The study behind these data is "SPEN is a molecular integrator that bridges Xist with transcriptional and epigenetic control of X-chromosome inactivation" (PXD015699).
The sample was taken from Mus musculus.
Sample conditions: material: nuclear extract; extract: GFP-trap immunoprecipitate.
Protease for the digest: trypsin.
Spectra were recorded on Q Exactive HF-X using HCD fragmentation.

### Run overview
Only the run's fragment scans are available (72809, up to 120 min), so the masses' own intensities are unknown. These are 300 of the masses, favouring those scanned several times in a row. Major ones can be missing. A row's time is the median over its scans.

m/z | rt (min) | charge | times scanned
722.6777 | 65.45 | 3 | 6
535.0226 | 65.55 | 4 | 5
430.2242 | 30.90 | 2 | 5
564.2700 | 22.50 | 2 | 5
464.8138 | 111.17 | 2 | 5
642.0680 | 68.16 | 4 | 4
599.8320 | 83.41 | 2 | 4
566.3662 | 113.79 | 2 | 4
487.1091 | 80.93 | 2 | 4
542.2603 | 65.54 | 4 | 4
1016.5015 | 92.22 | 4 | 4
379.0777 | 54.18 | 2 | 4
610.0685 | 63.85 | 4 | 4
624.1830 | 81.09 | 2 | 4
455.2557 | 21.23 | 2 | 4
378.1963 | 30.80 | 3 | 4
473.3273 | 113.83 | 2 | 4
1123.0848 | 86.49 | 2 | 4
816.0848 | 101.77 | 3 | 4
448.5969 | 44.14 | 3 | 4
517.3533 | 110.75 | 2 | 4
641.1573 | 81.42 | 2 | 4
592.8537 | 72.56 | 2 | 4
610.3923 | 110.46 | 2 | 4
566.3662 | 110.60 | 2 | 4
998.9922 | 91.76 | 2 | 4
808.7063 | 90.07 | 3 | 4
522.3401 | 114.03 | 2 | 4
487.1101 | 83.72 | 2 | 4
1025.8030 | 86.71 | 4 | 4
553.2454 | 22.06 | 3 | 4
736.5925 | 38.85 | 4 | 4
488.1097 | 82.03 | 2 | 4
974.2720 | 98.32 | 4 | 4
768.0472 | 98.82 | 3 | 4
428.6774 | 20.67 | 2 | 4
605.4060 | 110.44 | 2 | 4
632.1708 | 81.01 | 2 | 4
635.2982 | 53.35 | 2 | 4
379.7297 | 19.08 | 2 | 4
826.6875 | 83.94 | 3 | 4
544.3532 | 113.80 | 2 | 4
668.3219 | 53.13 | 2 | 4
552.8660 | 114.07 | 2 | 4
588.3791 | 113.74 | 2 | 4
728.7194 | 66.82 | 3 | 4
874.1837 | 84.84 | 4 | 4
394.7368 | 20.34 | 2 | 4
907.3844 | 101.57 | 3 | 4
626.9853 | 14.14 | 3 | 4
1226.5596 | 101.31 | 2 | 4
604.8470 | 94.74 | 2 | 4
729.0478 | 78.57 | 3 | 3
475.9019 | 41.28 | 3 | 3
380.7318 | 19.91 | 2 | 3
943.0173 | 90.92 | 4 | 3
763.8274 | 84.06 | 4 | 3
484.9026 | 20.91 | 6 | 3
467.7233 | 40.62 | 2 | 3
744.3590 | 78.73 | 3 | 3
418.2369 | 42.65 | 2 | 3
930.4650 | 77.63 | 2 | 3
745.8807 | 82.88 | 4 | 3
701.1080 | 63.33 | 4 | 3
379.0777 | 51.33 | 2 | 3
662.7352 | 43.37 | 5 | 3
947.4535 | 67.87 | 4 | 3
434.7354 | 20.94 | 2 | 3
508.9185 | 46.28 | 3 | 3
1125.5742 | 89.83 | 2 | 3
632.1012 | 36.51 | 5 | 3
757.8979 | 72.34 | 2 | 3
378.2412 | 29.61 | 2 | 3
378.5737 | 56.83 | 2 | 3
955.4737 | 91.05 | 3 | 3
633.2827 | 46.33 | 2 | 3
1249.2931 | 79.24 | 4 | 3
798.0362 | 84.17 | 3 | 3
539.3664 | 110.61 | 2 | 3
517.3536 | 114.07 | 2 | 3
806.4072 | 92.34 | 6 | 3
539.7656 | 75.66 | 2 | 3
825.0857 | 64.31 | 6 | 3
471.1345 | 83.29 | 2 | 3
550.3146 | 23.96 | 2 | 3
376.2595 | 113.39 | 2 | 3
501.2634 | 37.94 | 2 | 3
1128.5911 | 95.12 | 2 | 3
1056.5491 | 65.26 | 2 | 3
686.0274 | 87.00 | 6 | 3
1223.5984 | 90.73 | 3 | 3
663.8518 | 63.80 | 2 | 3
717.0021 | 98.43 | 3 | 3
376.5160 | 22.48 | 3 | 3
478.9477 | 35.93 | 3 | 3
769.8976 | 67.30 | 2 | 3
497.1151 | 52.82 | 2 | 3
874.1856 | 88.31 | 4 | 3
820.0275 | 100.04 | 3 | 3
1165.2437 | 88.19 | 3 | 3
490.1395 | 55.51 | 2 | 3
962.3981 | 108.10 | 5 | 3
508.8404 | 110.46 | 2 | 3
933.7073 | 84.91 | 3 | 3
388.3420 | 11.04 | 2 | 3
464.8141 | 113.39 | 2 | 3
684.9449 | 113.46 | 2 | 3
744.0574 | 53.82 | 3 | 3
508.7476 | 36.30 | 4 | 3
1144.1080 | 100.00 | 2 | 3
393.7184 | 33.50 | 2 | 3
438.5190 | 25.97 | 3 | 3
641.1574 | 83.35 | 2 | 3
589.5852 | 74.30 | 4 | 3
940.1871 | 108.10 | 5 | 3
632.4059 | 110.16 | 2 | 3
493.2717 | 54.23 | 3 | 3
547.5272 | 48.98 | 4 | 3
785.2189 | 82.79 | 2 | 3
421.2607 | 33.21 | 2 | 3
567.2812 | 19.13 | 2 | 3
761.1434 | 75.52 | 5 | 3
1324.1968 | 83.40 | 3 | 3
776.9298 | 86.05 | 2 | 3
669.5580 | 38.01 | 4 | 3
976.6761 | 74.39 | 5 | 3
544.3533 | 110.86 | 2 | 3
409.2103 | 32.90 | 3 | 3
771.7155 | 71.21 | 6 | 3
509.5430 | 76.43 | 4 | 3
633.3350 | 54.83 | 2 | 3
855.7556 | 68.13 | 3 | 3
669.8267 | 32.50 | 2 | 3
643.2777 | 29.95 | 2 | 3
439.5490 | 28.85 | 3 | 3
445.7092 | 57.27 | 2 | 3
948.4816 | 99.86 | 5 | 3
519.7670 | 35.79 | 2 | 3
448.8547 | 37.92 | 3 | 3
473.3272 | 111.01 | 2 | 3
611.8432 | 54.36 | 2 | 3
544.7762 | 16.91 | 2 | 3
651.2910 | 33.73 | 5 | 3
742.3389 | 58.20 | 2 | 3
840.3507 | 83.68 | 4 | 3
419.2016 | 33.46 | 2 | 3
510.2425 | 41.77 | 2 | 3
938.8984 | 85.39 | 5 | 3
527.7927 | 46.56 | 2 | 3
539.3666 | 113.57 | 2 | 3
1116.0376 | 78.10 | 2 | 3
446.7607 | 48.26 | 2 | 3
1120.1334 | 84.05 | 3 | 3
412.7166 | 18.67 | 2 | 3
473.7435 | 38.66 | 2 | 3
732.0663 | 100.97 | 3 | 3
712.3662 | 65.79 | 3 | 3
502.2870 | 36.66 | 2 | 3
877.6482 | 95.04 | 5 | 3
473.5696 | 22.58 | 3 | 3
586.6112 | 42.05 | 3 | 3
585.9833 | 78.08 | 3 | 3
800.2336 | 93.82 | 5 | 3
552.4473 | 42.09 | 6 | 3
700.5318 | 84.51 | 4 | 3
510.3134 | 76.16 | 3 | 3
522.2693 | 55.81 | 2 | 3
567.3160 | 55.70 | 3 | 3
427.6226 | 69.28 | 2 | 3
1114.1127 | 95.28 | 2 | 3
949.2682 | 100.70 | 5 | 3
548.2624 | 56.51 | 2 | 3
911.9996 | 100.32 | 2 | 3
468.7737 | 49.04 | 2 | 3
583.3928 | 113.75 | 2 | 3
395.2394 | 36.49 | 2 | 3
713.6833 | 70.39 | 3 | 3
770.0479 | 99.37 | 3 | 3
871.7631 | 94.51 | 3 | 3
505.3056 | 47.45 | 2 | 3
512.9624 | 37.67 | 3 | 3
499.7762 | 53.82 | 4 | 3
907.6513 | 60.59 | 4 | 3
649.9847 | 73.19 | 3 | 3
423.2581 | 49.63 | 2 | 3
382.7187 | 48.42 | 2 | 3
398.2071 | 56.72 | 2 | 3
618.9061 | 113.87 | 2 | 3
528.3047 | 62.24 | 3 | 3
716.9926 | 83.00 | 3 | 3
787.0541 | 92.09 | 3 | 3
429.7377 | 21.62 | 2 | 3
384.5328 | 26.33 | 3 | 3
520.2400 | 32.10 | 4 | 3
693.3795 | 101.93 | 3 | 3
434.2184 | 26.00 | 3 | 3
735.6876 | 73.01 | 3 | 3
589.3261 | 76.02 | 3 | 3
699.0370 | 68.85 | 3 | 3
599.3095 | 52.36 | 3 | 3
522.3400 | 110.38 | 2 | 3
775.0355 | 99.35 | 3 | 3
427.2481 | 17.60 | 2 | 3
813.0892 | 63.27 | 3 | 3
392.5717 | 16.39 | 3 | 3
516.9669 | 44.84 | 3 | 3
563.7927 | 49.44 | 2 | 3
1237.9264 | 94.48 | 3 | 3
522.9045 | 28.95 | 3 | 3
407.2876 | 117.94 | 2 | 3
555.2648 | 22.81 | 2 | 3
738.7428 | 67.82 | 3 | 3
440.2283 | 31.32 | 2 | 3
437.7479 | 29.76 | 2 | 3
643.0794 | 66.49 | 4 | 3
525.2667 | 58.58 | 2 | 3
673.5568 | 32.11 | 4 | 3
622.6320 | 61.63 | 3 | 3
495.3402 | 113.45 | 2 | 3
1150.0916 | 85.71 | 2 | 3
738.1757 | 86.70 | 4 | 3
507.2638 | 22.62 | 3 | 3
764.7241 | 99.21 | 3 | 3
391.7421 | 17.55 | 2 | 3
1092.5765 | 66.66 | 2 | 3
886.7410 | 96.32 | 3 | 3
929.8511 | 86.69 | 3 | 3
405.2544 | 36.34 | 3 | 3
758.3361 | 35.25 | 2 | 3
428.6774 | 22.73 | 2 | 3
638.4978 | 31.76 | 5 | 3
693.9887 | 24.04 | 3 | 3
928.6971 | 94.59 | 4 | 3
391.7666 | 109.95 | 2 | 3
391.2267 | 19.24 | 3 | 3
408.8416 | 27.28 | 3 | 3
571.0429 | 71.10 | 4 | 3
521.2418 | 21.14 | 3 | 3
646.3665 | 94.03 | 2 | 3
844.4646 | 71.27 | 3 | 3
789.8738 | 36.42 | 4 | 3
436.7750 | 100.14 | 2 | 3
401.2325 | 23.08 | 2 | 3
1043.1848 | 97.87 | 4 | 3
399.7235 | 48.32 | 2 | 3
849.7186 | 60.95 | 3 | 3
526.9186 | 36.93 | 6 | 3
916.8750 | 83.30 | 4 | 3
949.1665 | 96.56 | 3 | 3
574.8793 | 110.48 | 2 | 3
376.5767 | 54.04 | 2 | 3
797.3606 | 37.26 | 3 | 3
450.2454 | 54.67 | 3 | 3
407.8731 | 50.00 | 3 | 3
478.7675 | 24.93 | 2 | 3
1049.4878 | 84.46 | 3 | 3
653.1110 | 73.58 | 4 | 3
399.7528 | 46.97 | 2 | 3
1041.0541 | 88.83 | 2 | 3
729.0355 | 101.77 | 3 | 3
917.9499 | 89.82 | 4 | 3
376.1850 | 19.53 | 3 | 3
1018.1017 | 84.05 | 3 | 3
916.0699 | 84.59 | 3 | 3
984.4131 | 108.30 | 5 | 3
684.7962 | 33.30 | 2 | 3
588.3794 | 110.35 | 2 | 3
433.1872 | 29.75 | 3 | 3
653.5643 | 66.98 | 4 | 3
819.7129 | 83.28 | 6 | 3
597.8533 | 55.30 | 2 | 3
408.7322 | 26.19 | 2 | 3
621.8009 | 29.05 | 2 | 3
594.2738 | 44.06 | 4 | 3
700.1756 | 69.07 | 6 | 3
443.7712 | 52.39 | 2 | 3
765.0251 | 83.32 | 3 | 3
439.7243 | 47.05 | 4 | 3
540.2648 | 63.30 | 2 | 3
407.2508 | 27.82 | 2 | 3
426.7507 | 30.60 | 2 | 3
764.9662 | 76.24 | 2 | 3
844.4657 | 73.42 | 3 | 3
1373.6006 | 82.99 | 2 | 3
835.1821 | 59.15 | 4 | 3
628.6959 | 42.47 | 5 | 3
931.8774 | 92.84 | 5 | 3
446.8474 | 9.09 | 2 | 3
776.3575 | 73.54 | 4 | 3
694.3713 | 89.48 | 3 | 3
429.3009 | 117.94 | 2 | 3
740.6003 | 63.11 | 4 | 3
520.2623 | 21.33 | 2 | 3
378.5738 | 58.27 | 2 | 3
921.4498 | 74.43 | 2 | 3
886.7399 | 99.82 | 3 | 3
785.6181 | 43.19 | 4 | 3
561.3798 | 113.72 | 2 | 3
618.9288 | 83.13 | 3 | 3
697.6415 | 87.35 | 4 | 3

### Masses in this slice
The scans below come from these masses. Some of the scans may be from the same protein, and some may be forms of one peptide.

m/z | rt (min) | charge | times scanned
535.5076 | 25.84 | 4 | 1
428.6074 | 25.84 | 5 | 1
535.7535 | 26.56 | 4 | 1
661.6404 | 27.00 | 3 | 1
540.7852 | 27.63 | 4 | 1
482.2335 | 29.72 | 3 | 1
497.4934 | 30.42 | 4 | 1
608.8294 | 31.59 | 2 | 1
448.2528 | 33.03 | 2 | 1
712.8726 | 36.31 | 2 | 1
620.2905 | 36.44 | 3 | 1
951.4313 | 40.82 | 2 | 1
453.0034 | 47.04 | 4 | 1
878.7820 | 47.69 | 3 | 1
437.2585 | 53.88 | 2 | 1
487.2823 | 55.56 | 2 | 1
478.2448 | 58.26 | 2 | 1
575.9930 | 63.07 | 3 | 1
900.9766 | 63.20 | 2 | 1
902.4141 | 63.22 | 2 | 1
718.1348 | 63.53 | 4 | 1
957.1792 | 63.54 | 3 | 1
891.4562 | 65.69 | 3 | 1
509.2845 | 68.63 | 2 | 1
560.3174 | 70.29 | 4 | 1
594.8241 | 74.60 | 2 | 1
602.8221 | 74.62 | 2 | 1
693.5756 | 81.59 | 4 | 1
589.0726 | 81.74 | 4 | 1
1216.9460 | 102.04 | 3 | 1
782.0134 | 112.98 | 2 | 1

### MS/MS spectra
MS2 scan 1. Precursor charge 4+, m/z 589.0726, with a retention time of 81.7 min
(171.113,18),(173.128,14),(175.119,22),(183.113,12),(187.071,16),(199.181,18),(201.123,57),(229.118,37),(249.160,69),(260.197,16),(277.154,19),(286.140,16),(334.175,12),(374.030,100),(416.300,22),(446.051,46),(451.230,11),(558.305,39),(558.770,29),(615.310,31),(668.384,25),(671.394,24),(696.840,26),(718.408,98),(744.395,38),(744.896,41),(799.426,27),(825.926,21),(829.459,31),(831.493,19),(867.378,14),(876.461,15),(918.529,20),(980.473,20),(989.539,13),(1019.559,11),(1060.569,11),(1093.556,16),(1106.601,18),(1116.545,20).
Fragment matches:
y7: 718.408
b5: 558.305
b8: 829.459
b6: 671.394
y9: 918.529
y8: 831.493
y11: 1106.601
y2: 260.197
Ranked matches: {"KPAFNLSAFGTLSTSLGNSSILK": "very likely"}
Source protein: Nuclear pore complex protein Nup153 (Nup153, E9Q3G8)

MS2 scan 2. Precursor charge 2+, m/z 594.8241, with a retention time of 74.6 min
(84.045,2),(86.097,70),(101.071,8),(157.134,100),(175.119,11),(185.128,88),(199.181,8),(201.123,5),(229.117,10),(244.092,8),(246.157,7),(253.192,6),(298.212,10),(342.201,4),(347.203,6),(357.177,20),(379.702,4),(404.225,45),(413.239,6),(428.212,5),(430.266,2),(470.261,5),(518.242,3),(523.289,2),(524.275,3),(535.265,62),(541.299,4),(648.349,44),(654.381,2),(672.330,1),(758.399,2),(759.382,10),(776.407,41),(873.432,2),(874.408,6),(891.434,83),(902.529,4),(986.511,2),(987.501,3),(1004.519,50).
Fragment matches:
a2: 157.134
b2: 185.128
y8: 891.434
immonium L/I: 86.097
y5: 535.265
y9: 1004.519
y4: 404.225
y6: 648.349
y7: 776.407
int(LDQ): 357.177
y1: 175.119
int(LD): 229.117
b3: 298.212
y7-NH3: 759.382
immonium Q: 101.071
int(DQ): 244.092
y2: 246.157
y3: 347.203
b4: 413.239
y8-NH3: 874.408
int(LD-CO): 201.123
int(LLDQ): 470.261
b5: 541.299
y7-H2O(2+): 379.702
int(LLD): 342.201
b5-NH3: 524.275
y5-NH3: 518.242
immonium Q-NH3: 84.045
y9-H2O: 986.511
b5-H2O: 523.289
b6: 654.381
y7-H2O: 758.399
y8-H2O: 873.432
Ranked matches: {"ALLDQLMGTAR": "near certain"}
Source protein: Putative RNA-binding protein Luc7-like 1 (Luc7l, Q9CYI4)

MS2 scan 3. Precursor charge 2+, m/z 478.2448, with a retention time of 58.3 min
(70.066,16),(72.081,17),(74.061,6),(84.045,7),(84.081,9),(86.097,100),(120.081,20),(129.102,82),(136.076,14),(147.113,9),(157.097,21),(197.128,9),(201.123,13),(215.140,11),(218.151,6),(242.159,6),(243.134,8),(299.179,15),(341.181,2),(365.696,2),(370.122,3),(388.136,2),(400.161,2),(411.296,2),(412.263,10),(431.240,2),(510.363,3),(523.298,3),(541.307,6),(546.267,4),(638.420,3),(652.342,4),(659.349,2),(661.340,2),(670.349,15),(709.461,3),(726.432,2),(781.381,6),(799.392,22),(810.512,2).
Fragment matches:
y1-H2O: 129.102
y7: 799.392
immonium P: 70.066
y6: 670.349
y2-NH3: 201.123
y4: 412.263
y1: 147.113
immonium K-NH3: 84.081
immonium E-H2O: 84.045
y7-H2O: 781.381
y5: 541.307
y2: 218.151
y6-H2O: 652.342
y5-H2O: 523.298
Ranked matches: {"REEEPPAK": "near certain"}
Source protein: Titin (Ttn, A2ASS6)

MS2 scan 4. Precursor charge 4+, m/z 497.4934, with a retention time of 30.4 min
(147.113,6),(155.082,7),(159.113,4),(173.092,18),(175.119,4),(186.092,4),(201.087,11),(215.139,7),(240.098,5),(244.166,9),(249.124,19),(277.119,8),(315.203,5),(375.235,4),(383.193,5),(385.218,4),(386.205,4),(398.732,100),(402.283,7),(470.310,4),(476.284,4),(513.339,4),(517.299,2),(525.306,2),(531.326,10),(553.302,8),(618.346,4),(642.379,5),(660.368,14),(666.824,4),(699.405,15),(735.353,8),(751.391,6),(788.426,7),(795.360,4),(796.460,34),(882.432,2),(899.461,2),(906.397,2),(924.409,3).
Fragment matches:
a2: 249.124
y5: 660.368
y4: 531.326
b2: 277.119
y12(2+): 735.353
y6: 788.426
y3: 402.283
y1: 147.113
y6-NH3(2+): 386.205
y11(2+): 666.824
int(EVR): 385.218
y7-NH3: 899.461
Ranked matches: {"FELQHGTEEQQEEVRK": "near certain"}
Source protein: Pre-mRNA-processing factor 6 (Prpf6, Q91YR7)

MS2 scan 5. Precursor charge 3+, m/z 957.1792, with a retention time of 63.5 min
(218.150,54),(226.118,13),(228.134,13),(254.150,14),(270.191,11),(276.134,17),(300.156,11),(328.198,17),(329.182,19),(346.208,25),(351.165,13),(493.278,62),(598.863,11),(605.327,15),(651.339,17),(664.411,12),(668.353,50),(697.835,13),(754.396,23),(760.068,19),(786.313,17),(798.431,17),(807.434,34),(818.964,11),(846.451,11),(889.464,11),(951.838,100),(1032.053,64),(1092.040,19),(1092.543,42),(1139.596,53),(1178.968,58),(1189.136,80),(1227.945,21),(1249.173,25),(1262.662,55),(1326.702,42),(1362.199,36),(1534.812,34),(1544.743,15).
Fragment matches:
b23(2+): 1189.136
b20(2+): 1032.053
y4: 493.278
b24(2+): 1262.662
y2: 218.150
b22(2+): 1139.596
y12(2+): 668.353
b25(2+): 1326.702
b26(2+): 1362.199
b15: 1534.812
y7: 807.434
y3: 346.208
y3-NH3: 329.182
int(FQ): 276.134
y3-H2O: 328.198
b8: 798.431
b12(2+): 605.327
int(LN): 228.134
b2: 270.191
b17(2+): 889.464
Ranked matches: {"RIPSAVSSPLNSPLDRSGIDNTVFQAK": "very likely"}
Source protein: Nuclear pore complex protein Nup153 (Nup153, E9Q3G8)

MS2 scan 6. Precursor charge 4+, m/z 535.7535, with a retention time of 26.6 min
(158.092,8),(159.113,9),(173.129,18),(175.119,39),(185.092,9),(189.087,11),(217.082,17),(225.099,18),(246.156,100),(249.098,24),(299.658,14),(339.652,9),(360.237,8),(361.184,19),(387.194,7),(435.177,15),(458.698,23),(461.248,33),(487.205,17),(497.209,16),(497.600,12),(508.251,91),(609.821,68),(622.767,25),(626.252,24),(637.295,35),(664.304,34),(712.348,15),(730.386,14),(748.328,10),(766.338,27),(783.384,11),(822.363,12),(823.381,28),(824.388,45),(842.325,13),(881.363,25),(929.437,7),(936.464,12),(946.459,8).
Fragment matches:
y1: 175.119
b5: 664.304
y4: 461.248
b11(2+): 622.767
b7(2+): 458.698
b8(2+): 487.205
y6: 712.348
y5(2+): 299.658
y9-NH3: 936.464
y7: 783.384
y1-NH3: 158.092
y3-NH3: 387.194
Ranked matches: {"RSYEQHN[Deamidated]GVDGLANHGQTR": "very likely"}
Source protein: Metastasis associated 1 (Mta1, E9PX23)

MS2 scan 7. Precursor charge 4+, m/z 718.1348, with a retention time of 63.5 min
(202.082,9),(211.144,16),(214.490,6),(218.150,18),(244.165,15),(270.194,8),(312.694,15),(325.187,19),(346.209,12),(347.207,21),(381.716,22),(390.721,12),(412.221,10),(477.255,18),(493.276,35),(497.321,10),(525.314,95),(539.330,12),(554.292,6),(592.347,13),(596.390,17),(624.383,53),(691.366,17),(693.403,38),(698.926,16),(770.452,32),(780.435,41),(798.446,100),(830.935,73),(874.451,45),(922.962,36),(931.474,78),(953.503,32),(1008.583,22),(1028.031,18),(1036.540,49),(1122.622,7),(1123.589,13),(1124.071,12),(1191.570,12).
Same neutral mass as scan 5, at another charge and at about the same time. Recurring here: that scan's b2, b8, y2, y3 and y4.
Fragment matches:
b8: 798.446
b5: 525.314
y17(2+): 931.474
y15(2+): 830.935
b6: 624.383
y19(2+): 1036.540
y16(2+): 874.451
b8-H2O: 780.435
y17-NH3(2+): 922.962
y4: 493.276
a8: 770.452
b10: 1008.583
int(PLN): 325.187
y19-NH3(2+): 1028.031
y2: 218.150
a6: 596.390
y19(3+): 691.366
int(IP): 211.144
b6(2+): 312.694
y5: 592.347
b8-H2O(2+): 390.721
y3: 346.209
a5: 497.321
int(SPLN): 412.221
int(NS): 202.082
b2: 270.194
b11: 1122.622
y15(3+): 554.292
Ranked matches: {"RIPSAVSSPLNSPLDRSGIDNTVFQAK": "very likely"}
Source protein: Nuclear pore complex protein Nup153 (Nup153, E9Q3G8)

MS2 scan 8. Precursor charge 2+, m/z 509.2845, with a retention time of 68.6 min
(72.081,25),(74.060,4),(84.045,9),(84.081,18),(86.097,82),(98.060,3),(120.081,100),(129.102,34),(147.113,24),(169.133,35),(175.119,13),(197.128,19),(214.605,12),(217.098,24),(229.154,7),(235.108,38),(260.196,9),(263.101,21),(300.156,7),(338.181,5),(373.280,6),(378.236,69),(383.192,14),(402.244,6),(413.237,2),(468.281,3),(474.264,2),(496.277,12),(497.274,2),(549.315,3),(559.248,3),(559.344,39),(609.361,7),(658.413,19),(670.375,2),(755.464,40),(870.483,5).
Fragment matches:
immonium F: 120.081
immonium L/I: 86.097
y7(2+): 378.236
y7: 755.464
y5: 559.344
a2: 235.108
int(PV-CO): 169.133
y1-H2O: 129.102
immonium V: 72.081
y1: 147.113
b2: 263.101
y6: 658.413
int(PV): 197.128
immonium K-NH3: 84.081
int(PVGE): 383.192
int(PVGEI): 496.277
immonium E-H2O: 84.045
y2: 260.196
int(GEI): 300.156
int(PVGEIL): 609.361
y3: 373.280
y8: 870.483
int(GEIL): 413.237
Ranked matches: {"FDPVGEILK": "near certain"}
Source protein: Little elongation complex subunit 2 (Ice2, Q3UZ18)

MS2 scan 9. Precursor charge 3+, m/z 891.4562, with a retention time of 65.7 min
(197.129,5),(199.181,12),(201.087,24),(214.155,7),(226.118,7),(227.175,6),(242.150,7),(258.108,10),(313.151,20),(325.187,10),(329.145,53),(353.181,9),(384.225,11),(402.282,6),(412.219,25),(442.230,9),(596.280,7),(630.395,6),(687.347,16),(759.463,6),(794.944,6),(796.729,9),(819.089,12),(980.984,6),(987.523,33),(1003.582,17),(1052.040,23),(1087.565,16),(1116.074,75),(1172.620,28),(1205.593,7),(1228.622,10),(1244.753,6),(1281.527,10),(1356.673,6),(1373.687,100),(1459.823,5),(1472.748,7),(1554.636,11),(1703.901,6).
Fragment matches:
y20(2+): 1116.074
b3: 329.145
y17(2+): 987.523
y21(2+): 1172.620
b2: 201.087
y18(2+): 1052.040
y19(2+): 1087.565
int(IL-CO): 199.181
int(EQ): 258.108
b4: 442.230
int(QL): 242.150
int(QL-CO): 214.155
int(IL): 227.175
y5: 630.395
y3: 402.282
y14: 1703.901
y10: 1244.753
y13(2+): 794.944
y12: 1459.823
Ranked matches: {"AEQLGAEGNVDESQKILMEVEKVR": "near certain"}
Source protein: Putative RNA-binding protein Luc7-like 1 (Luc7l, Q9CYI4)

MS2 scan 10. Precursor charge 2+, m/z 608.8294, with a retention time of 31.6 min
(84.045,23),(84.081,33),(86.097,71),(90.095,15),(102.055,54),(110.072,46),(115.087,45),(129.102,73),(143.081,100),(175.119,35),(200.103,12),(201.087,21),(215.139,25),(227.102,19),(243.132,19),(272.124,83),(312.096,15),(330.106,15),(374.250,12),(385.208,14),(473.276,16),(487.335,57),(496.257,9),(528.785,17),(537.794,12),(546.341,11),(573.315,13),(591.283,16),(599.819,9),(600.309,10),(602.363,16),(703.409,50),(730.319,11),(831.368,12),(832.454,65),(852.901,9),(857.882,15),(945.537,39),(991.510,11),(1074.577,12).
Fragment matches:
b2: 143.081
b3: 272.124
y1-H2O: 129.102
immonium L/I: 86.097
y7: 832.454
y4: 487.335
immonium E: 102.055
y6: 703.409
a2: 115.087
y8: 945.537
immonium K-NH3: 84.081
int(EL-CO): 215.139
immonium E-H2O: 84.045
int(AE): 201.087
int(EL): 243.132
y9-H2O(2+): 528.785
y5: 602.363
y8(2+): 473.276
b4: 385.208
y10(2+): 573.315
y9: 1074.577
y3: 374.250
y9(2+): 537.794
b7: 730.319
precursor-H2O(2+): 599.819
Ranked matches: {"AAELETDIRAK": "near certain"}
Source protein: Pre-mRNA-processing factor 6 (Prpf6, Q91YR7)

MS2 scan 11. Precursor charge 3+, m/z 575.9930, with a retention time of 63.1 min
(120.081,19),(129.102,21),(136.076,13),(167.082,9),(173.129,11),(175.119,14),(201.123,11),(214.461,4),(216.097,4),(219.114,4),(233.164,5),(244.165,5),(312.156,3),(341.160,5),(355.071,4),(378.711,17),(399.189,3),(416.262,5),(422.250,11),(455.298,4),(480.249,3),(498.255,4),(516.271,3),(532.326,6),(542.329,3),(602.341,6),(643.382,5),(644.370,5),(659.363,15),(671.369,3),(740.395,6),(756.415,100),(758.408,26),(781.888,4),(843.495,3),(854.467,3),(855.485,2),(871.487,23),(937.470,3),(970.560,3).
Fragment matches:
y6: 756.415
b7: 758.408
b8: 871.487
y6(2+): 378.711
y5: 659.363
y1: 175.119
b2: 201.123
a2: 173.129
y4: 602.341
b7-H2O: 740.395
y3: 416.262
int(PGW): 341.160
b5-H2O: 498.255
int(VKNI): 455.298
b9: 970.560
b8-NH3: 854.467
b5: 516.271
a8: 843.495
b3-H2O: 312.156
b4-H2O: 399.189
y7: 855.485
Ranked matches: {"VTESVKNIVPGWLQR": "near certain"}
Source protein: Nuclear pore complex protein Nup153 (Nup153, E9Q3G8)

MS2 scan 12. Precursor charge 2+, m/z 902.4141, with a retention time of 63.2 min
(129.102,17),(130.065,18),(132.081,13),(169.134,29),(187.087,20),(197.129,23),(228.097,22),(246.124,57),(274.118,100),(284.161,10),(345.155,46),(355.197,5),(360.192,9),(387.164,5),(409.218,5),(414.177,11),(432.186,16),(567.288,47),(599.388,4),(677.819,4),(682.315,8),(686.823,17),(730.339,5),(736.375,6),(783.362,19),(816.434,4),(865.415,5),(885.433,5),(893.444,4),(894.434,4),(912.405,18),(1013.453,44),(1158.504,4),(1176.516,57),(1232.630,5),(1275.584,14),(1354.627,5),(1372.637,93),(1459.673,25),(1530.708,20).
Fragment matches:
b2: 274.118
y12: 1372.637
a2: 246.124
y10: 1176.516
y5: 567.288
b3: 345.155
y9: 1013.453
int(PV-CO): 169.134
y13: 1459.673
int(PV): 197.129
y14: 1530.708
y7: 783.362
y8: 912.405
y12(2+): 686.823
b4: 432.186
y11: 1275.584
b4-H2O: 414.177
int(SPV): 284.161
int(PVY): 360.192
y6: 682.315
int(ASPV): 355.197
y12-H2O: 1354.627
y13(2+): 730.339
y3: 409.218
y10-H2O: 1158.504
y12-H2O(2+): 677.819
Ranked matches: {"SWASPVYTETDGTFSR": "near certain"}
Source protein: a variant or close relative of LIM domain only 7 (Lmo7, E9PYF4)

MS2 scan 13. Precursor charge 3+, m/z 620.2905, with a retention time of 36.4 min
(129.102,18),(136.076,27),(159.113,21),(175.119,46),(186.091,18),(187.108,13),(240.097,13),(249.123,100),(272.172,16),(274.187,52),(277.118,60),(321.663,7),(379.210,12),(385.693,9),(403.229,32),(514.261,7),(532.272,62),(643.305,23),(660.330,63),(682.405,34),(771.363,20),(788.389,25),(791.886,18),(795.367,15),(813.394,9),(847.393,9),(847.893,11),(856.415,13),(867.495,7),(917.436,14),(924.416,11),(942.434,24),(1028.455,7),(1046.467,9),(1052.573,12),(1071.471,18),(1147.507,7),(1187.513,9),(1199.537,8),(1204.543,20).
Relative to scan 4, the neutral mass is about 128.09 Da lighter. Recurring here: scan 4's b2. Moved by the same mass: scan 4's y3 to 274.187 (y2 here), y4 to 403.229 (y3 here), y5 to 532.272 (y4 here), y6 to 660.330 (y5 here).
Fragment matches:
a2: 249.123
y5: 660.330
y4: 532.272
b2: 277.118
y2: 274.187
y1: 175.119
y3: 403.229
y6: 788.389
b8: 942.434
y5-NH3: 643.305
y6-NH3: 771.363
y10: 1204.543
b9: 1071.471
y13(2+): 791.886
b7-H2O: 795.367
y7: 917.436
int(LQH): 379.210
b8-H2O: 924.416
y14-NH3(2+): 847.893
y14-H2O(2+): 847.393
y10-NH3: 1187.513
y8: 1046.467
b7: 813.394
y6-H2O(2+): 385.693
b10: 1199.537
y5-H2O(2+): 321.663
y4-H2O: 514.261
y9: 1147.507
y8-H2O: 1028.455
Ranked matches: {"FELQHGTEEQQEEVR": "near certain"}
Source protein: Pre-mRNA-processing factor 6 (Prpf6, Q91YR7)

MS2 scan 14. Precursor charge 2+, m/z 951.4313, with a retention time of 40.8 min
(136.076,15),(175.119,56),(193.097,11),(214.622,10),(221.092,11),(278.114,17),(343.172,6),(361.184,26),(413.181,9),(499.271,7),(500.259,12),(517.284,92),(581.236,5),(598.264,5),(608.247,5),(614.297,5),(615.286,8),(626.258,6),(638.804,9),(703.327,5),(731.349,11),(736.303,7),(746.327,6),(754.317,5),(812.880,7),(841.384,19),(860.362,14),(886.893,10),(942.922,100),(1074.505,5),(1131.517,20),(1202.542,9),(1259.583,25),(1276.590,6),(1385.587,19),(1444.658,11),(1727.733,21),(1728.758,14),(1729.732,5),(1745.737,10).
Fragment matches:
precursor-NH3(2+): 942.922
y4: 517.284
y1: 175.119
y3: 361.184
y12-NH3: 1259.583
b17: 1727.733
y10-NH3: 1131.517
b14: 1385.587
y16(2+): 841.384
b3: 278.114
immonium Y: 136.076
y7-NH3: 860.362
y4-NH3: 500.259
y14-NH3: 1444.658
a2: 193.097
b2: 221.092
y14(2+): 731.349
y12(2+): 638.804
y5-NH3: 615.286
y4-H2O: 499.271
b8-H2O: 736.303
y15(2+): 812.880
y3-H2O: 343.172
b6: 626.258
y6-NH3: 746.327
y9-NH3: 1074.505
y5-H2O: 614.297
b6-H2O: 608.247
b8: 754.317
a6: 598.264
Ranked matches: {"GYGYGQGAGTLNMDRGER": "very likely"}
Source protein: Cysteine and glycine-rich protein 2 (Csrp2, P97314)

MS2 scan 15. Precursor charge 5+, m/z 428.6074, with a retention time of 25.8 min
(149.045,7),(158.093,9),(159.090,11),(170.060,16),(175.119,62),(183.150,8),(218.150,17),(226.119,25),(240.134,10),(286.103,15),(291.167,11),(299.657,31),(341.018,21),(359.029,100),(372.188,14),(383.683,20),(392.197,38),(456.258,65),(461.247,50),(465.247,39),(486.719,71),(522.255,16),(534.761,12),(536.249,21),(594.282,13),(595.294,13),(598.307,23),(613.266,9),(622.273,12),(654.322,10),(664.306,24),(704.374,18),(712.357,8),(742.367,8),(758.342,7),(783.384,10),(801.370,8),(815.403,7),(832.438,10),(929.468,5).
Compared with scan 6, this peptide measures about 0.98 Da lighter. Shared peaks include scan 6's b5, y1, y4, y5(2+), y6 and y7. Moved by the same mass, divided by the ion's charge: that scan's b8(2+) to 486.719, b11(2+) to 622.273.
Fragment matches:
b8(2+): 486.719
y1: 175.119
y4: 461.247
y7(2+): 392.197
y5(2+): 299.657
b5: 664.306
y5: 598.307
b4: 536.249
y7-NH3(2+): 383.683
y10(2+): 534.761
b11(2+): 622.273
y7: 783.384
y1-NH3: 158.093
b11-H2O(2+): 613.266
b6: 801.370
y6: 712.357
Ranked matches: {"RSYEQHNGVDGLANHGQTR": "near certain"}
Source protein: Metastasis associated 1 (Mta1, E9PX23)

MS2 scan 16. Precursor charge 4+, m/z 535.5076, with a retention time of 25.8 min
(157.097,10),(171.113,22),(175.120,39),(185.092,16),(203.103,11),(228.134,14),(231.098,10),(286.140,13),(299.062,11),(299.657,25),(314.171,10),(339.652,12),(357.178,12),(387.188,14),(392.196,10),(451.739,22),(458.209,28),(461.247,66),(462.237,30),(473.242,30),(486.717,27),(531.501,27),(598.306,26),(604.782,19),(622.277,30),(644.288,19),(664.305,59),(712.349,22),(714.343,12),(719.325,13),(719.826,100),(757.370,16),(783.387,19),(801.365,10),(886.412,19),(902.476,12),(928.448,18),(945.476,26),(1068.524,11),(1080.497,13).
Same neutral mass as scan 15, in a different charge state and at about the same time. Recurring here: scan 15's b11(2+), y1, y4, y5, y5(2+), y6, y7 and y7(2+).
Fragment matches:
y4: 461.247
b5: 664.305
y1: 175.120
b11(2+): 622.277
b7(2+): 458.209
b8(2+): 486.717
y5: 598.306
y5(2+): 299.657
y6: 712.349
int(GL): 171.113
y7: 783.387
int(DGL): 286.140
b13(2+): 714.343
int(DGLA): 357.178
y10: 1068.524
b6: 801.365
y7(2+): 392.196
int(GV): 157.097
Ranked matches: {"RSYEQHNGVDGLANHGQTR": "near certain"}
Source protein: Metastasis associated 1 (Mta1, E9PX23)

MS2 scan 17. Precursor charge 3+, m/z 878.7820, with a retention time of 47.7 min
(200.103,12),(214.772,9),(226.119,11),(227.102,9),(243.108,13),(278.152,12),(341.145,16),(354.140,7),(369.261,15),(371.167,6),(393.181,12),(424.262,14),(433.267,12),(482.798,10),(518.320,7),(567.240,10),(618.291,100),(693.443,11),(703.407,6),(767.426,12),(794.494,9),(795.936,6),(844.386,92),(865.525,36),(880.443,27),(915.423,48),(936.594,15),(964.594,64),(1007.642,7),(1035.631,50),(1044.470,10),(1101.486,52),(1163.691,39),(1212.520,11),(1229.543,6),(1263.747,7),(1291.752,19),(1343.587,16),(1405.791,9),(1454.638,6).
Fragment matches:
y5: 618.291
y7: 844.386
b9: 964.594
y10: 1101.486
b10: 1035.631
y8: 915.423
b11: 1163.691
b8: 865.525
b12: 1291.752
y12: 1343.587
int(PQD): 341.145
a9: 936.594
b3: 369.261
b8-H2O(2+): 424.262
int(QN): 243.108
y2: 278.152
b8(2+): 433.267
y3: 393.181
int(AQ): 200.103
b14(2+): 767.426
b6: 693.443
y11-NH3: 1212.520
int(PQ): 226.119
int(PEPQD): 567.240
b9(2+): 482.798
y9: 1044.470
b13: 1405.791
int(PE): 227.102
b7: 794.494
a10: 1007.642
b10(2+): 518.320
a12: 1263.747
b15(2+): 795.936
y11: 1229.543
y13-NH3: 1454.638
int(QQN): 371.167
b13(2+): 703.407
Ranked matches: {"VLRPQVTAVAQQNQGEAPEPQDMK": "near certain"}
Source protein: Cytoplasmic dynein 1 heavy chain 1 (Dync1h1, Q9JHU4)

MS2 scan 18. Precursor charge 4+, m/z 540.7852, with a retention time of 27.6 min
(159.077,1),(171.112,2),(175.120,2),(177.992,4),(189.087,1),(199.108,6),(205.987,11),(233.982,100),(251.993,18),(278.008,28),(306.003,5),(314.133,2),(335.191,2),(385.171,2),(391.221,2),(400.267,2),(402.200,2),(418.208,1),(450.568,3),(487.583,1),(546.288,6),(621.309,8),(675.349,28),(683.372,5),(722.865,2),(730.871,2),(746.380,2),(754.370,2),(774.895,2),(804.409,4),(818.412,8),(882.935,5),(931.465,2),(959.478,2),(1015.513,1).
Fragment matches:
y12(2+): 675.349
y15(2+): 818.412
y17(3+): 621.309
y5: 546.288
b7: 683.372
y16(2+): 882.935
y12(3+): 450.568
y9: 959.478
y3: 335.191
y13-NH3(2+): 730.871
b2: 171.112
int(PES): 314.133
int(PESA): 385.171
y14(2+): 774.895
int(PHR): 391.221
y17(2+): 931.465
Ranked matches: {"GIKPESAQPHRPTTNPNTSK": "near certain"}
Source protein: Cysteine and glycine-rich protein 2 (Csrp2, P97314)

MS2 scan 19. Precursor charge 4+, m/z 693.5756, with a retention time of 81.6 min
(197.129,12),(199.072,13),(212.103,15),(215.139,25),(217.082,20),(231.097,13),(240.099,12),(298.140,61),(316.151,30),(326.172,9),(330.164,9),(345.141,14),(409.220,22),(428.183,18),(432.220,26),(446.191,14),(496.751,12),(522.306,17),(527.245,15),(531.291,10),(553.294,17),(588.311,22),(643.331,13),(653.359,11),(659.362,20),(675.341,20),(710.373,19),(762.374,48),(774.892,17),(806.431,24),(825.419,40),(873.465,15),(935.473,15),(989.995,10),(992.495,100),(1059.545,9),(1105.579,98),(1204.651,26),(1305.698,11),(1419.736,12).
Fragment matches:
y10: 762.374
y6: 432.220
y8: 588.311
y9: 675.341
y16(2+): 643.331
b2-H2O: 240.099
y7: 531.291
Ranked matches: {"EQESGFSYPNFSIPAANGLSSGVGGGGGK": "toss-up"}
Source protein: Nuclear pore complex protein Nup153 (Nup153, E9Q3G8), if the peptide is right
Looks chimeric with: VSEITENTVLGEFHLFSR (3+, m/z 693.36): b3 316.151, y3 409.220, y4 522.306, y5 659.362, y6 806.431, y7 935.473, y8 992.495, y9 1105.579, y10 1204.651, y11 1305.698, y12 1419.736

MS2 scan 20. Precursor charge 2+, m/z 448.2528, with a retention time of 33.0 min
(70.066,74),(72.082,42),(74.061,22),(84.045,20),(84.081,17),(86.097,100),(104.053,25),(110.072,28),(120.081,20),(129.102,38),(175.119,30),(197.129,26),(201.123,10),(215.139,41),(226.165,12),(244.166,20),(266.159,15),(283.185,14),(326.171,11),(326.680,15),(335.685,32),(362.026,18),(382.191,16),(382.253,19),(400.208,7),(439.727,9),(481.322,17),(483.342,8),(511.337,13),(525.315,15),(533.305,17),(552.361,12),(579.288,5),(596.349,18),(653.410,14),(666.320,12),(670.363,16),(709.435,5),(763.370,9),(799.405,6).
Fragment matches:
immonium L/I: 86.097
immonium V: 72.082
immonium E-H2O: 84.045
y6: 596.349
y5: 525.315
y2: 226.165
y7: 709.435
Ranked matches: {"ADLAAVEAK[Label:13C(6)15N(2)]": "likely"}
Source protein: Cytoplasmic dynein 1 heavy chain 1 (Dync1h1, Q9JHU4), if the peptide is right

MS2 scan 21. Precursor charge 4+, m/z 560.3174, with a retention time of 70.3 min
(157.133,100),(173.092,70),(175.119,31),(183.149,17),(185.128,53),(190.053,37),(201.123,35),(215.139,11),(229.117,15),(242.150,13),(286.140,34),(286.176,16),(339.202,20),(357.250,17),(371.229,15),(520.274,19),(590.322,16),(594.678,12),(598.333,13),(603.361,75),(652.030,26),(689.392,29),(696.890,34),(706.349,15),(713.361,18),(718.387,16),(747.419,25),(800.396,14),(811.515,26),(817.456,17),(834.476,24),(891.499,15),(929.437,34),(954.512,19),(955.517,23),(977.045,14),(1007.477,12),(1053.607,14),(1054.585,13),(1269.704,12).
Fragment matches:
b2: 173.092
int(LGD): 286.140
y19(3+): 689.392
y7: 811.515
y15(2+): 834.476
b11-NH3(2+): 520.274
y3: 357.250
b3: 286.176
y18(2+): 977.045
int(ALG): 242.150
Ranked matches: {"TALGDIGNKVSEELQARVPLK": "very likely"}
Source protein: G2/mitotic-specific cyclin-B1 (Ccnb1, P24860)

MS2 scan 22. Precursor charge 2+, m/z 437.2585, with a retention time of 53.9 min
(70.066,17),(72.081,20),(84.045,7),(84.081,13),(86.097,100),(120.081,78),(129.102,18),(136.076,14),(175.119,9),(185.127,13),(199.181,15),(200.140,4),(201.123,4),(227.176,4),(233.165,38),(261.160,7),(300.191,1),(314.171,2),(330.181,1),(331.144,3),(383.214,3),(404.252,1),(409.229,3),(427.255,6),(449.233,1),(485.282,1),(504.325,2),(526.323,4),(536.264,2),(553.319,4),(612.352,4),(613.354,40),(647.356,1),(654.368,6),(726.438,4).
Fragment matches:
immonium L/I: 86.097
immonium F: 120.081
y5: 613.354
a2: 233.165
immonium V: 72.081
y1: 185.127
b2: 261.160
immonium E-H2O: 84.045
y3: 427.255
y4: 526.323
y6: 726.438
int(LS): 201.123
y2: 314.171
b3-H2O: 330.181
int(LSV): 300.191
Ranked matches: {"FLSVLER[Label:13C(6)15N(4)]": "near certain"}
Source protein: LIM domain only 7 (Lmo7, E9PYF4)

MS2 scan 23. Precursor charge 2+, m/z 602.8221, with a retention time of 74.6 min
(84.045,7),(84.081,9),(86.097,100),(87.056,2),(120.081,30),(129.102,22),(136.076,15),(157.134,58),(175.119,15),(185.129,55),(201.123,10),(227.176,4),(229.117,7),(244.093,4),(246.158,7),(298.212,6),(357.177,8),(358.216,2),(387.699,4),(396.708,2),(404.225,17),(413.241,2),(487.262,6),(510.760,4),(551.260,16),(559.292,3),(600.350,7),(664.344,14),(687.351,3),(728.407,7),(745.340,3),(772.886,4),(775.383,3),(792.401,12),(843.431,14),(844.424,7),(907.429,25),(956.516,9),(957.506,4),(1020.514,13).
Relative to scan 2, the neutral mass is about 16.00 Da heavier. Shared peaks include scan 2's b2, b3, b4, y1, y2 and y4. Moved by the same mass: scan 2's y5 to 551.260, y6 to 664.344, y7 to 792.401, y8 to 907.429, y9 to 1020.514.
Fragment matches:
immonium L/I: 86.097
a2: 157.134
b2: 185.129
y8: 907.429
y4: 404.225
y5: 551.260
y1: 175.119
y8-CH4SO: 843.431
y6: 664.344
y9: 1020.514
y7: 792.401
int(LD-CO): 201.123
y9-CH4SO: 956.516
int(LDQ): 357.177
y6-CH4SO: 600.350
immonium Q-NH3: 84.045
int(LD): 229.117
y2: 246.158
y7-CH4SO: 728.407
b3: 298.212
y5-CH4SO: 487.262
int(DQ): 244.093
int(LL): 227.176
y7-H2O(2+): 387.699
y9(2+): 510.760
y7-NH3: 775.383
b4: 413.241
y7(2+): 396.708
Ranked matches: {"ALLDQLM[Oxidation]GTAR": "near certain"}
Source protein: Putative RNA-binding protein Luc7-like 1 (Luc7l, Q9CYI4)

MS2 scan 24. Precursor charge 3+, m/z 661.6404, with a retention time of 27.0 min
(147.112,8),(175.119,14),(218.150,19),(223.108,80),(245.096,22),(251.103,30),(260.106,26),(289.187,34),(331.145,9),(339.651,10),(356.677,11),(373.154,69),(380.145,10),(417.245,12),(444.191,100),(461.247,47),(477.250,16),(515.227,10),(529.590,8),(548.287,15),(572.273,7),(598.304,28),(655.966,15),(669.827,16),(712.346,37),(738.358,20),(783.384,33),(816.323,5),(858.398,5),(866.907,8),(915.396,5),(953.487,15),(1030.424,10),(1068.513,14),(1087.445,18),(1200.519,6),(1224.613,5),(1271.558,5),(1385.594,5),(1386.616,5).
Against scan 15, the neutral mass is about 156.10 Da lighter. Shared peaks include that scan's y1, y4, y5, y6 and y7. Moved by the same mass: that scan's b4 to 380.145 (b3 here).
Fragment matches:
a2: 223.108
y4: 461.247
y6: 712.346
y7: 783.384
b2: 251.103
y5: 598.304
y14(2+): 738.358
b10: 1087.445
y9(2+): 477.250
y13(2+): 669.827
precursor-NH3(3+): 655.966
y9: 953.487
y1: 175.119
y10: 1068.513
y6(2+): 356.677
b9: 1030.424
b3: 380.145
y16(2+): 866.907
b11: 1200.519
b8: 915.396
y12: 1224.613
y16-NH3(2+): 858.398
b13: 1385.594
b12: 1271.558
b7: 816.323
Ranked matches: {"SYEQHNGVDGLANHGQTR": "near certain"}
Source protein: Metastasis associated 1 (Mta1, E9PX23)

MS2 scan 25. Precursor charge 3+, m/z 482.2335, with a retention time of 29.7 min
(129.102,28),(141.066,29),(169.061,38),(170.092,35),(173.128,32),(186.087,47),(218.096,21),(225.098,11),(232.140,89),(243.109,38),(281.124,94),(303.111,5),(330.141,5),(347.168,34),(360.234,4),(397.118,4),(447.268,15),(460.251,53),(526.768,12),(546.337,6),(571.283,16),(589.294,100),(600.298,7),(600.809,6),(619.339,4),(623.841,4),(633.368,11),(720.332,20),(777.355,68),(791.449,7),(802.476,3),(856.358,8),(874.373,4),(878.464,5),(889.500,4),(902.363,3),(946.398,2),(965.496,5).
Fragment matches:
y1-H2O: 129.102
a2: 218.096
y4: 447.268
y11(2+): 526.768
y6: 633.368
y8: 791.449
y12(2+): 600.298
y5: 546.337
y10: 965.496
y9: 878.464
y3: 360.234
Ranked matches: {"NMFSSSGTSVSGRK": "very likely"}
Source protein: Nuclear pore complex protein Nup153 (Nup153, E9Q3G8)

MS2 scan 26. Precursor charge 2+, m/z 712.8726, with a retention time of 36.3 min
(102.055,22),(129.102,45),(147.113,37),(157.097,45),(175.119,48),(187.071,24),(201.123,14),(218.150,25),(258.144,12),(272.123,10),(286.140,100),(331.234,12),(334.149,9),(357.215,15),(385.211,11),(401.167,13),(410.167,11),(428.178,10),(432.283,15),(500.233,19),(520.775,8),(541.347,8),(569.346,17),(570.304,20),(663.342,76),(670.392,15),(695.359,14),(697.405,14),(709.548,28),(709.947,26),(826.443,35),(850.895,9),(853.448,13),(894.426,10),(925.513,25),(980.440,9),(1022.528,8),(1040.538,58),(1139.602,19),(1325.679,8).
Fragment matches:
b3: 286.140
y12(2+): 663.342
y9: 1040.538
b2: 157.097
a2: 129.102
y1: 147.113
y7: 826.443
y8: 925.513
y2: 218.150
int(GE): 187.071
immonium E: 102.055
y10(2+): 570.304
b5: 500.233
y10: 1139.602
y5: 569.346
y4: 432.283
a4: 357.215
y2-NH3: 201.123
y6: 697.405
int(GEVD): 401.167
a3: 258.144
y3: 331.234
b4: 385.211
y12: 1325.679
y9(2+): 520.775
y9-H2O: 1022.528
Ranked matches: {"VGEVDVEQHTLAK": "near certain"}
Source protein: G2/mitotic-specific cyclin-B1 (Ccnb1, P24860)

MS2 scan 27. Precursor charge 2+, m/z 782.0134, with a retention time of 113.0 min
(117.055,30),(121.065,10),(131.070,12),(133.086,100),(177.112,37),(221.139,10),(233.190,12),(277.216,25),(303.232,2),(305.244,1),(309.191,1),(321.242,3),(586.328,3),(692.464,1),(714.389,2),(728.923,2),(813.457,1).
Fragment matches: -
Ranked matches: no peptide assigned

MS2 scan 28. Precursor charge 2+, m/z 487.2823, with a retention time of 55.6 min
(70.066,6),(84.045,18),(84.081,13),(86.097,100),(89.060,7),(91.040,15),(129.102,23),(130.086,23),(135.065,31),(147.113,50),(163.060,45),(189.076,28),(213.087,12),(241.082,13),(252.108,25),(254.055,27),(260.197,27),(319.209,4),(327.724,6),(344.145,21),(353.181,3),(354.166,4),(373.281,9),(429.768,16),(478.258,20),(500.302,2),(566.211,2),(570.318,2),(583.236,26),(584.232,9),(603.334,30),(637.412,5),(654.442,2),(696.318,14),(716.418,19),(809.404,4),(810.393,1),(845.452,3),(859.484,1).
Fragment matches:
immonium L/I: 86.097
y1: 147.113
y2: 260.197
y1-NH3: 130.086
y1-H2O: 129.102
int(EDV): 344.145
y6: 716.418
immonium E-H2O: 84.045
immonium K-NH3: 84.081
y3: 373.281
Ranked matches: {"KEEDVIIK": "near certain"}
Source protein: Solute carrier family 22 (organic cation transporter), member 26 (Slc22a26, Q91WJ2)

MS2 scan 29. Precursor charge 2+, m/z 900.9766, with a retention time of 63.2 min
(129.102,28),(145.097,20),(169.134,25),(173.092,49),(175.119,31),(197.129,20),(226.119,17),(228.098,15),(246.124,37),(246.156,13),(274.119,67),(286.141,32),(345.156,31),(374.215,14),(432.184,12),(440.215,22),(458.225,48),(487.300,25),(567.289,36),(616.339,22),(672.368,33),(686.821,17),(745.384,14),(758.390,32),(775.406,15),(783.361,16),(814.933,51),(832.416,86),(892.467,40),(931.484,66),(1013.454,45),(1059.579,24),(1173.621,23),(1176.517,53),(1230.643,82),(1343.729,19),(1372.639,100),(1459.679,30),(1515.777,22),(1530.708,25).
Against scan 21, this peptide measures about 437.30 Da lighter. Shared peaks include that scan's b2. Shifted by that mass, divided by the ion's charge: scan 21's y7 to 374.215 (y3 here), y18(2+) to 758.390 (y14(2+) here).
Fragment matches:
y7: 832.416
y11: 1230.643
y8: 931.484
y15(2+): 814.933
b2: 173.092
b5: 458.225
precursor-NH3(2+): 892.467
y12(2+): 672.368
int(LGD): 286.141
y14(2+): 758.390
y1: 175.119
y4: 487.300
y9: 1059.579
y10: 1173.621
y14: 1515.777
y5: 616.339
b5-H2O: 440.215
a2: 145.097
y12: 1343.729
y6: 745.384
y3: 374.215
y2: 246.156
Ranked matches: {"TALGDIGNKVSEELQAR": "near certain"}
Source protein: G2/mitotic-specific cyclin-B1 (Ccnb1, P24860)

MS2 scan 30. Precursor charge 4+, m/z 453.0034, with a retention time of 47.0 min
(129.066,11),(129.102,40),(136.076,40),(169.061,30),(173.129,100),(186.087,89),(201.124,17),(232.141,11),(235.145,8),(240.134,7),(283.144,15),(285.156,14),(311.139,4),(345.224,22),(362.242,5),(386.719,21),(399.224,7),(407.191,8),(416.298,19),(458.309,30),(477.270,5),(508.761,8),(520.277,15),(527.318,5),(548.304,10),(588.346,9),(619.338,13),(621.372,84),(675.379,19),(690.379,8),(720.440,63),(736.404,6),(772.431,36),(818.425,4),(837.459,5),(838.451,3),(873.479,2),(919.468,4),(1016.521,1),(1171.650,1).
Fragment matches:
a2: 173.129
immonium Y: 136.076
y1-H2O: 129.102
y7: 772.431
y7(2+): 386.719
y6: 675.379
y3: 416.298
b2: 201.124
y5: 588.346
int(PSLT): 399.224
b6: 736.404
y8: 873.479
Ranked matches: {"TVYFKPSLTPSGDLRK": "very likely"}
Source protein: Nuclear pore complex protein Nup153 (Nup153, E9Q3G8)
Looks chimeric with: GQVYILGR (2+, m/z 453.26): b2 186.087, y2 232.141, b3 285.156, y3 345.224, y4 458.309, y5 621.372, y6 720.440

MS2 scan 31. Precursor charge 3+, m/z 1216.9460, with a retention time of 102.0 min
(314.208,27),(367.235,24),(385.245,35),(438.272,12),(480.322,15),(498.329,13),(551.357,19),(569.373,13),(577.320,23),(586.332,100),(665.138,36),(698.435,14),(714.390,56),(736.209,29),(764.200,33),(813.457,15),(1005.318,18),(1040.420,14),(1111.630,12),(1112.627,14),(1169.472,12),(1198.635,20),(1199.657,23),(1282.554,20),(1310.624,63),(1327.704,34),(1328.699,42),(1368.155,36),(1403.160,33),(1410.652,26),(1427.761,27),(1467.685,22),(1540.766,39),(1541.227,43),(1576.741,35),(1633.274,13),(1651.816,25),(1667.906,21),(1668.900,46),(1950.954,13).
Fragment matches:
y22(2+): 1310.624
b13+i: 1328.699
b4: 385.245
b13: 1327.704
y24(2+): 1403.160
b3: 314.208
y11: 1410.652
b4-H2O: 367.235
y10: 1282.554
b6-H2O: 551.357
b5-H2O: 480.322
y8: 1040.420
b6: 569.373
y16: 1950.954
b5: 498.329
y9: 1169.472
Ranked matches: {"SILALAFQANPNSEEIWLAAVKLESENNEYER": "very likely"}
Source protein: Pre-mRNA-processing factor 6 (Prpf6, Q91YR7)

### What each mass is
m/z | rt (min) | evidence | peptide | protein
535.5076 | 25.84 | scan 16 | RSYEQHNGVDGLANHGQTR | Mta1
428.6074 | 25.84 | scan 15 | RSYEQHNGVDGLANHGQTR | Mta1
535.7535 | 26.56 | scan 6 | RSYEQHN[Deamidated]GVDGLANHGQTR | Mta1
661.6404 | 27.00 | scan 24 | SYEQHNGVDGLANHGQTR | Mta1
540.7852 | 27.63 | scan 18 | GIKPESAQPHRPTTNPNTSK | Csrp2
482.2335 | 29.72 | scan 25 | NMFSSSGTSVSGRK | Nup153
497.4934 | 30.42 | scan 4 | FELQHGTEEQQEEVRK | Prpf6
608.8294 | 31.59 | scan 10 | AAELETDIRAK | Prpf6
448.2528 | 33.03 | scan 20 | ADLAAVEAK[Label:13C(6)15N(2)] (uncertain) | Dync1h1, if the peptide is right
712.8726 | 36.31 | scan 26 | VGEVDVEQHTLAK | Ccnb1
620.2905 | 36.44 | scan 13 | FELQHGTEEQQEEVR | Prpf6
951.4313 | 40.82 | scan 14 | GYGYGQGAGTLNMDRGER | Csrp2
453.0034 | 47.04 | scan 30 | TVYFKPSLTPSGDLRK | Nup153
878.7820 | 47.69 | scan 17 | VLRPQVTAVAQQNQGEAPEPQDMK | Dync1h1
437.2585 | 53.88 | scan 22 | FLSVLER[Label:13C(6)15N(4)] | Lmo7
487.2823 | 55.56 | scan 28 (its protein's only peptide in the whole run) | KEEDVIIK | Slc22a26 (rests on one peptide)
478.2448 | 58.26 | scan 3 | REEEPPAK | Ttn
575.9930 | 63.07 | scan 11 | VTESVKNIVPGWLQR | Nup153
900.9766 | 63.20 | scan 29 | TALGDIGNKVSEELQAR | Ccnb1
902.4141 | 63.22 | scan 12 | SWASPVYTETDGTFSR | a variant or close relative of Lmo7
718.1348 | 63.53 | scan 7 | RIPSAVSSPLNSPLDRSGIDNTVFQAK | Nup153
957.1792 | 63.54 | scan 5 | RIPSAVSSPLNSPLDRSGIDNTVFQAK | Nup153
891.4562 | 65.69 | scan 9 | AEQLGAEGNVDESQKILMEVEKVR | Luc7l
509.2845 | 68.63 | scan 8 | FDPVGEILK | Ice2
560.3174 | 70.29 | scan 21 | TALGDIGNKVSEELQARVPLK | Ccnb1
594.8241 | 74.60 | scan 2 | ALLDQLMGTAR | Luc7l
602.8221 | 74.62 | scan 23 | ALLDQLM[Oxidation]GTAR | Luc7l
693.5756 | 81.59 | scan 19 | EQESGFSYPNFSIPAANGLSSGVGGGGGK (uncertain) | Nup153, if the peptide is right
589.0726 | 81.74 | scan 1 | KPAFNLSAFGTLSTSLGNSSILK | Nup153
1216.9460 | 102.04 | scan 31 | SILALAFQANPNSEEIWLAAVKLESENNEYER | Prpf6
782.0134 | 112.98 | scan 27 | no label | -

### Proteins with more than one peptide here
- Scans 1, 5, 7, 11, 25 and 30: 5 peptides of Nuclear pore complex protein Nup153 (Nup153, E9Q3G8). These scans cover residues 44-58, 229-251, 328-354, 381-396 and 1440-1453 of its 1462 residues. Scan 19 may belong here too.
- Scans 2, 9 and 23: 2 peptides of Putative RNA-binding protein Luc7-like 1 (Luc7l, Q9CYI4). These scans cover residues 9-19 and 140-163 of its 371 residues.
- Scans 4, 10, 13 and 31: 4 peptides of Pre-mRNA-processing factor 6 (Prpf6, Q91YR7). These scans cover residues 379-389, 629-660 and 884-899 of its 941 residues.
- Scans 6, 15, 16 and 24: 2 peptides of Metastasis associated 1 (Mta1, E9PX23). These scans cover residues 583-601 of its 703 residues.
- Scans 12 and 22: 2 peptides of LIM domain only 7 (Lmo7, E9PYF4) or of its close relatives.
- Scans 14 and 18: 2 peptides of Cysteine and glycine-rich protein 2 (Csrp2, P97314). These scans cover residues 70-87 and 89-108 of its 193 residues.
- Scans 21, 26 and 29: 3 peptides of G2/mitotic-specific cyclin-B1 (Ccnb1, P24860). These scans cover residues 43-63 and 309-321 of its 430 residues.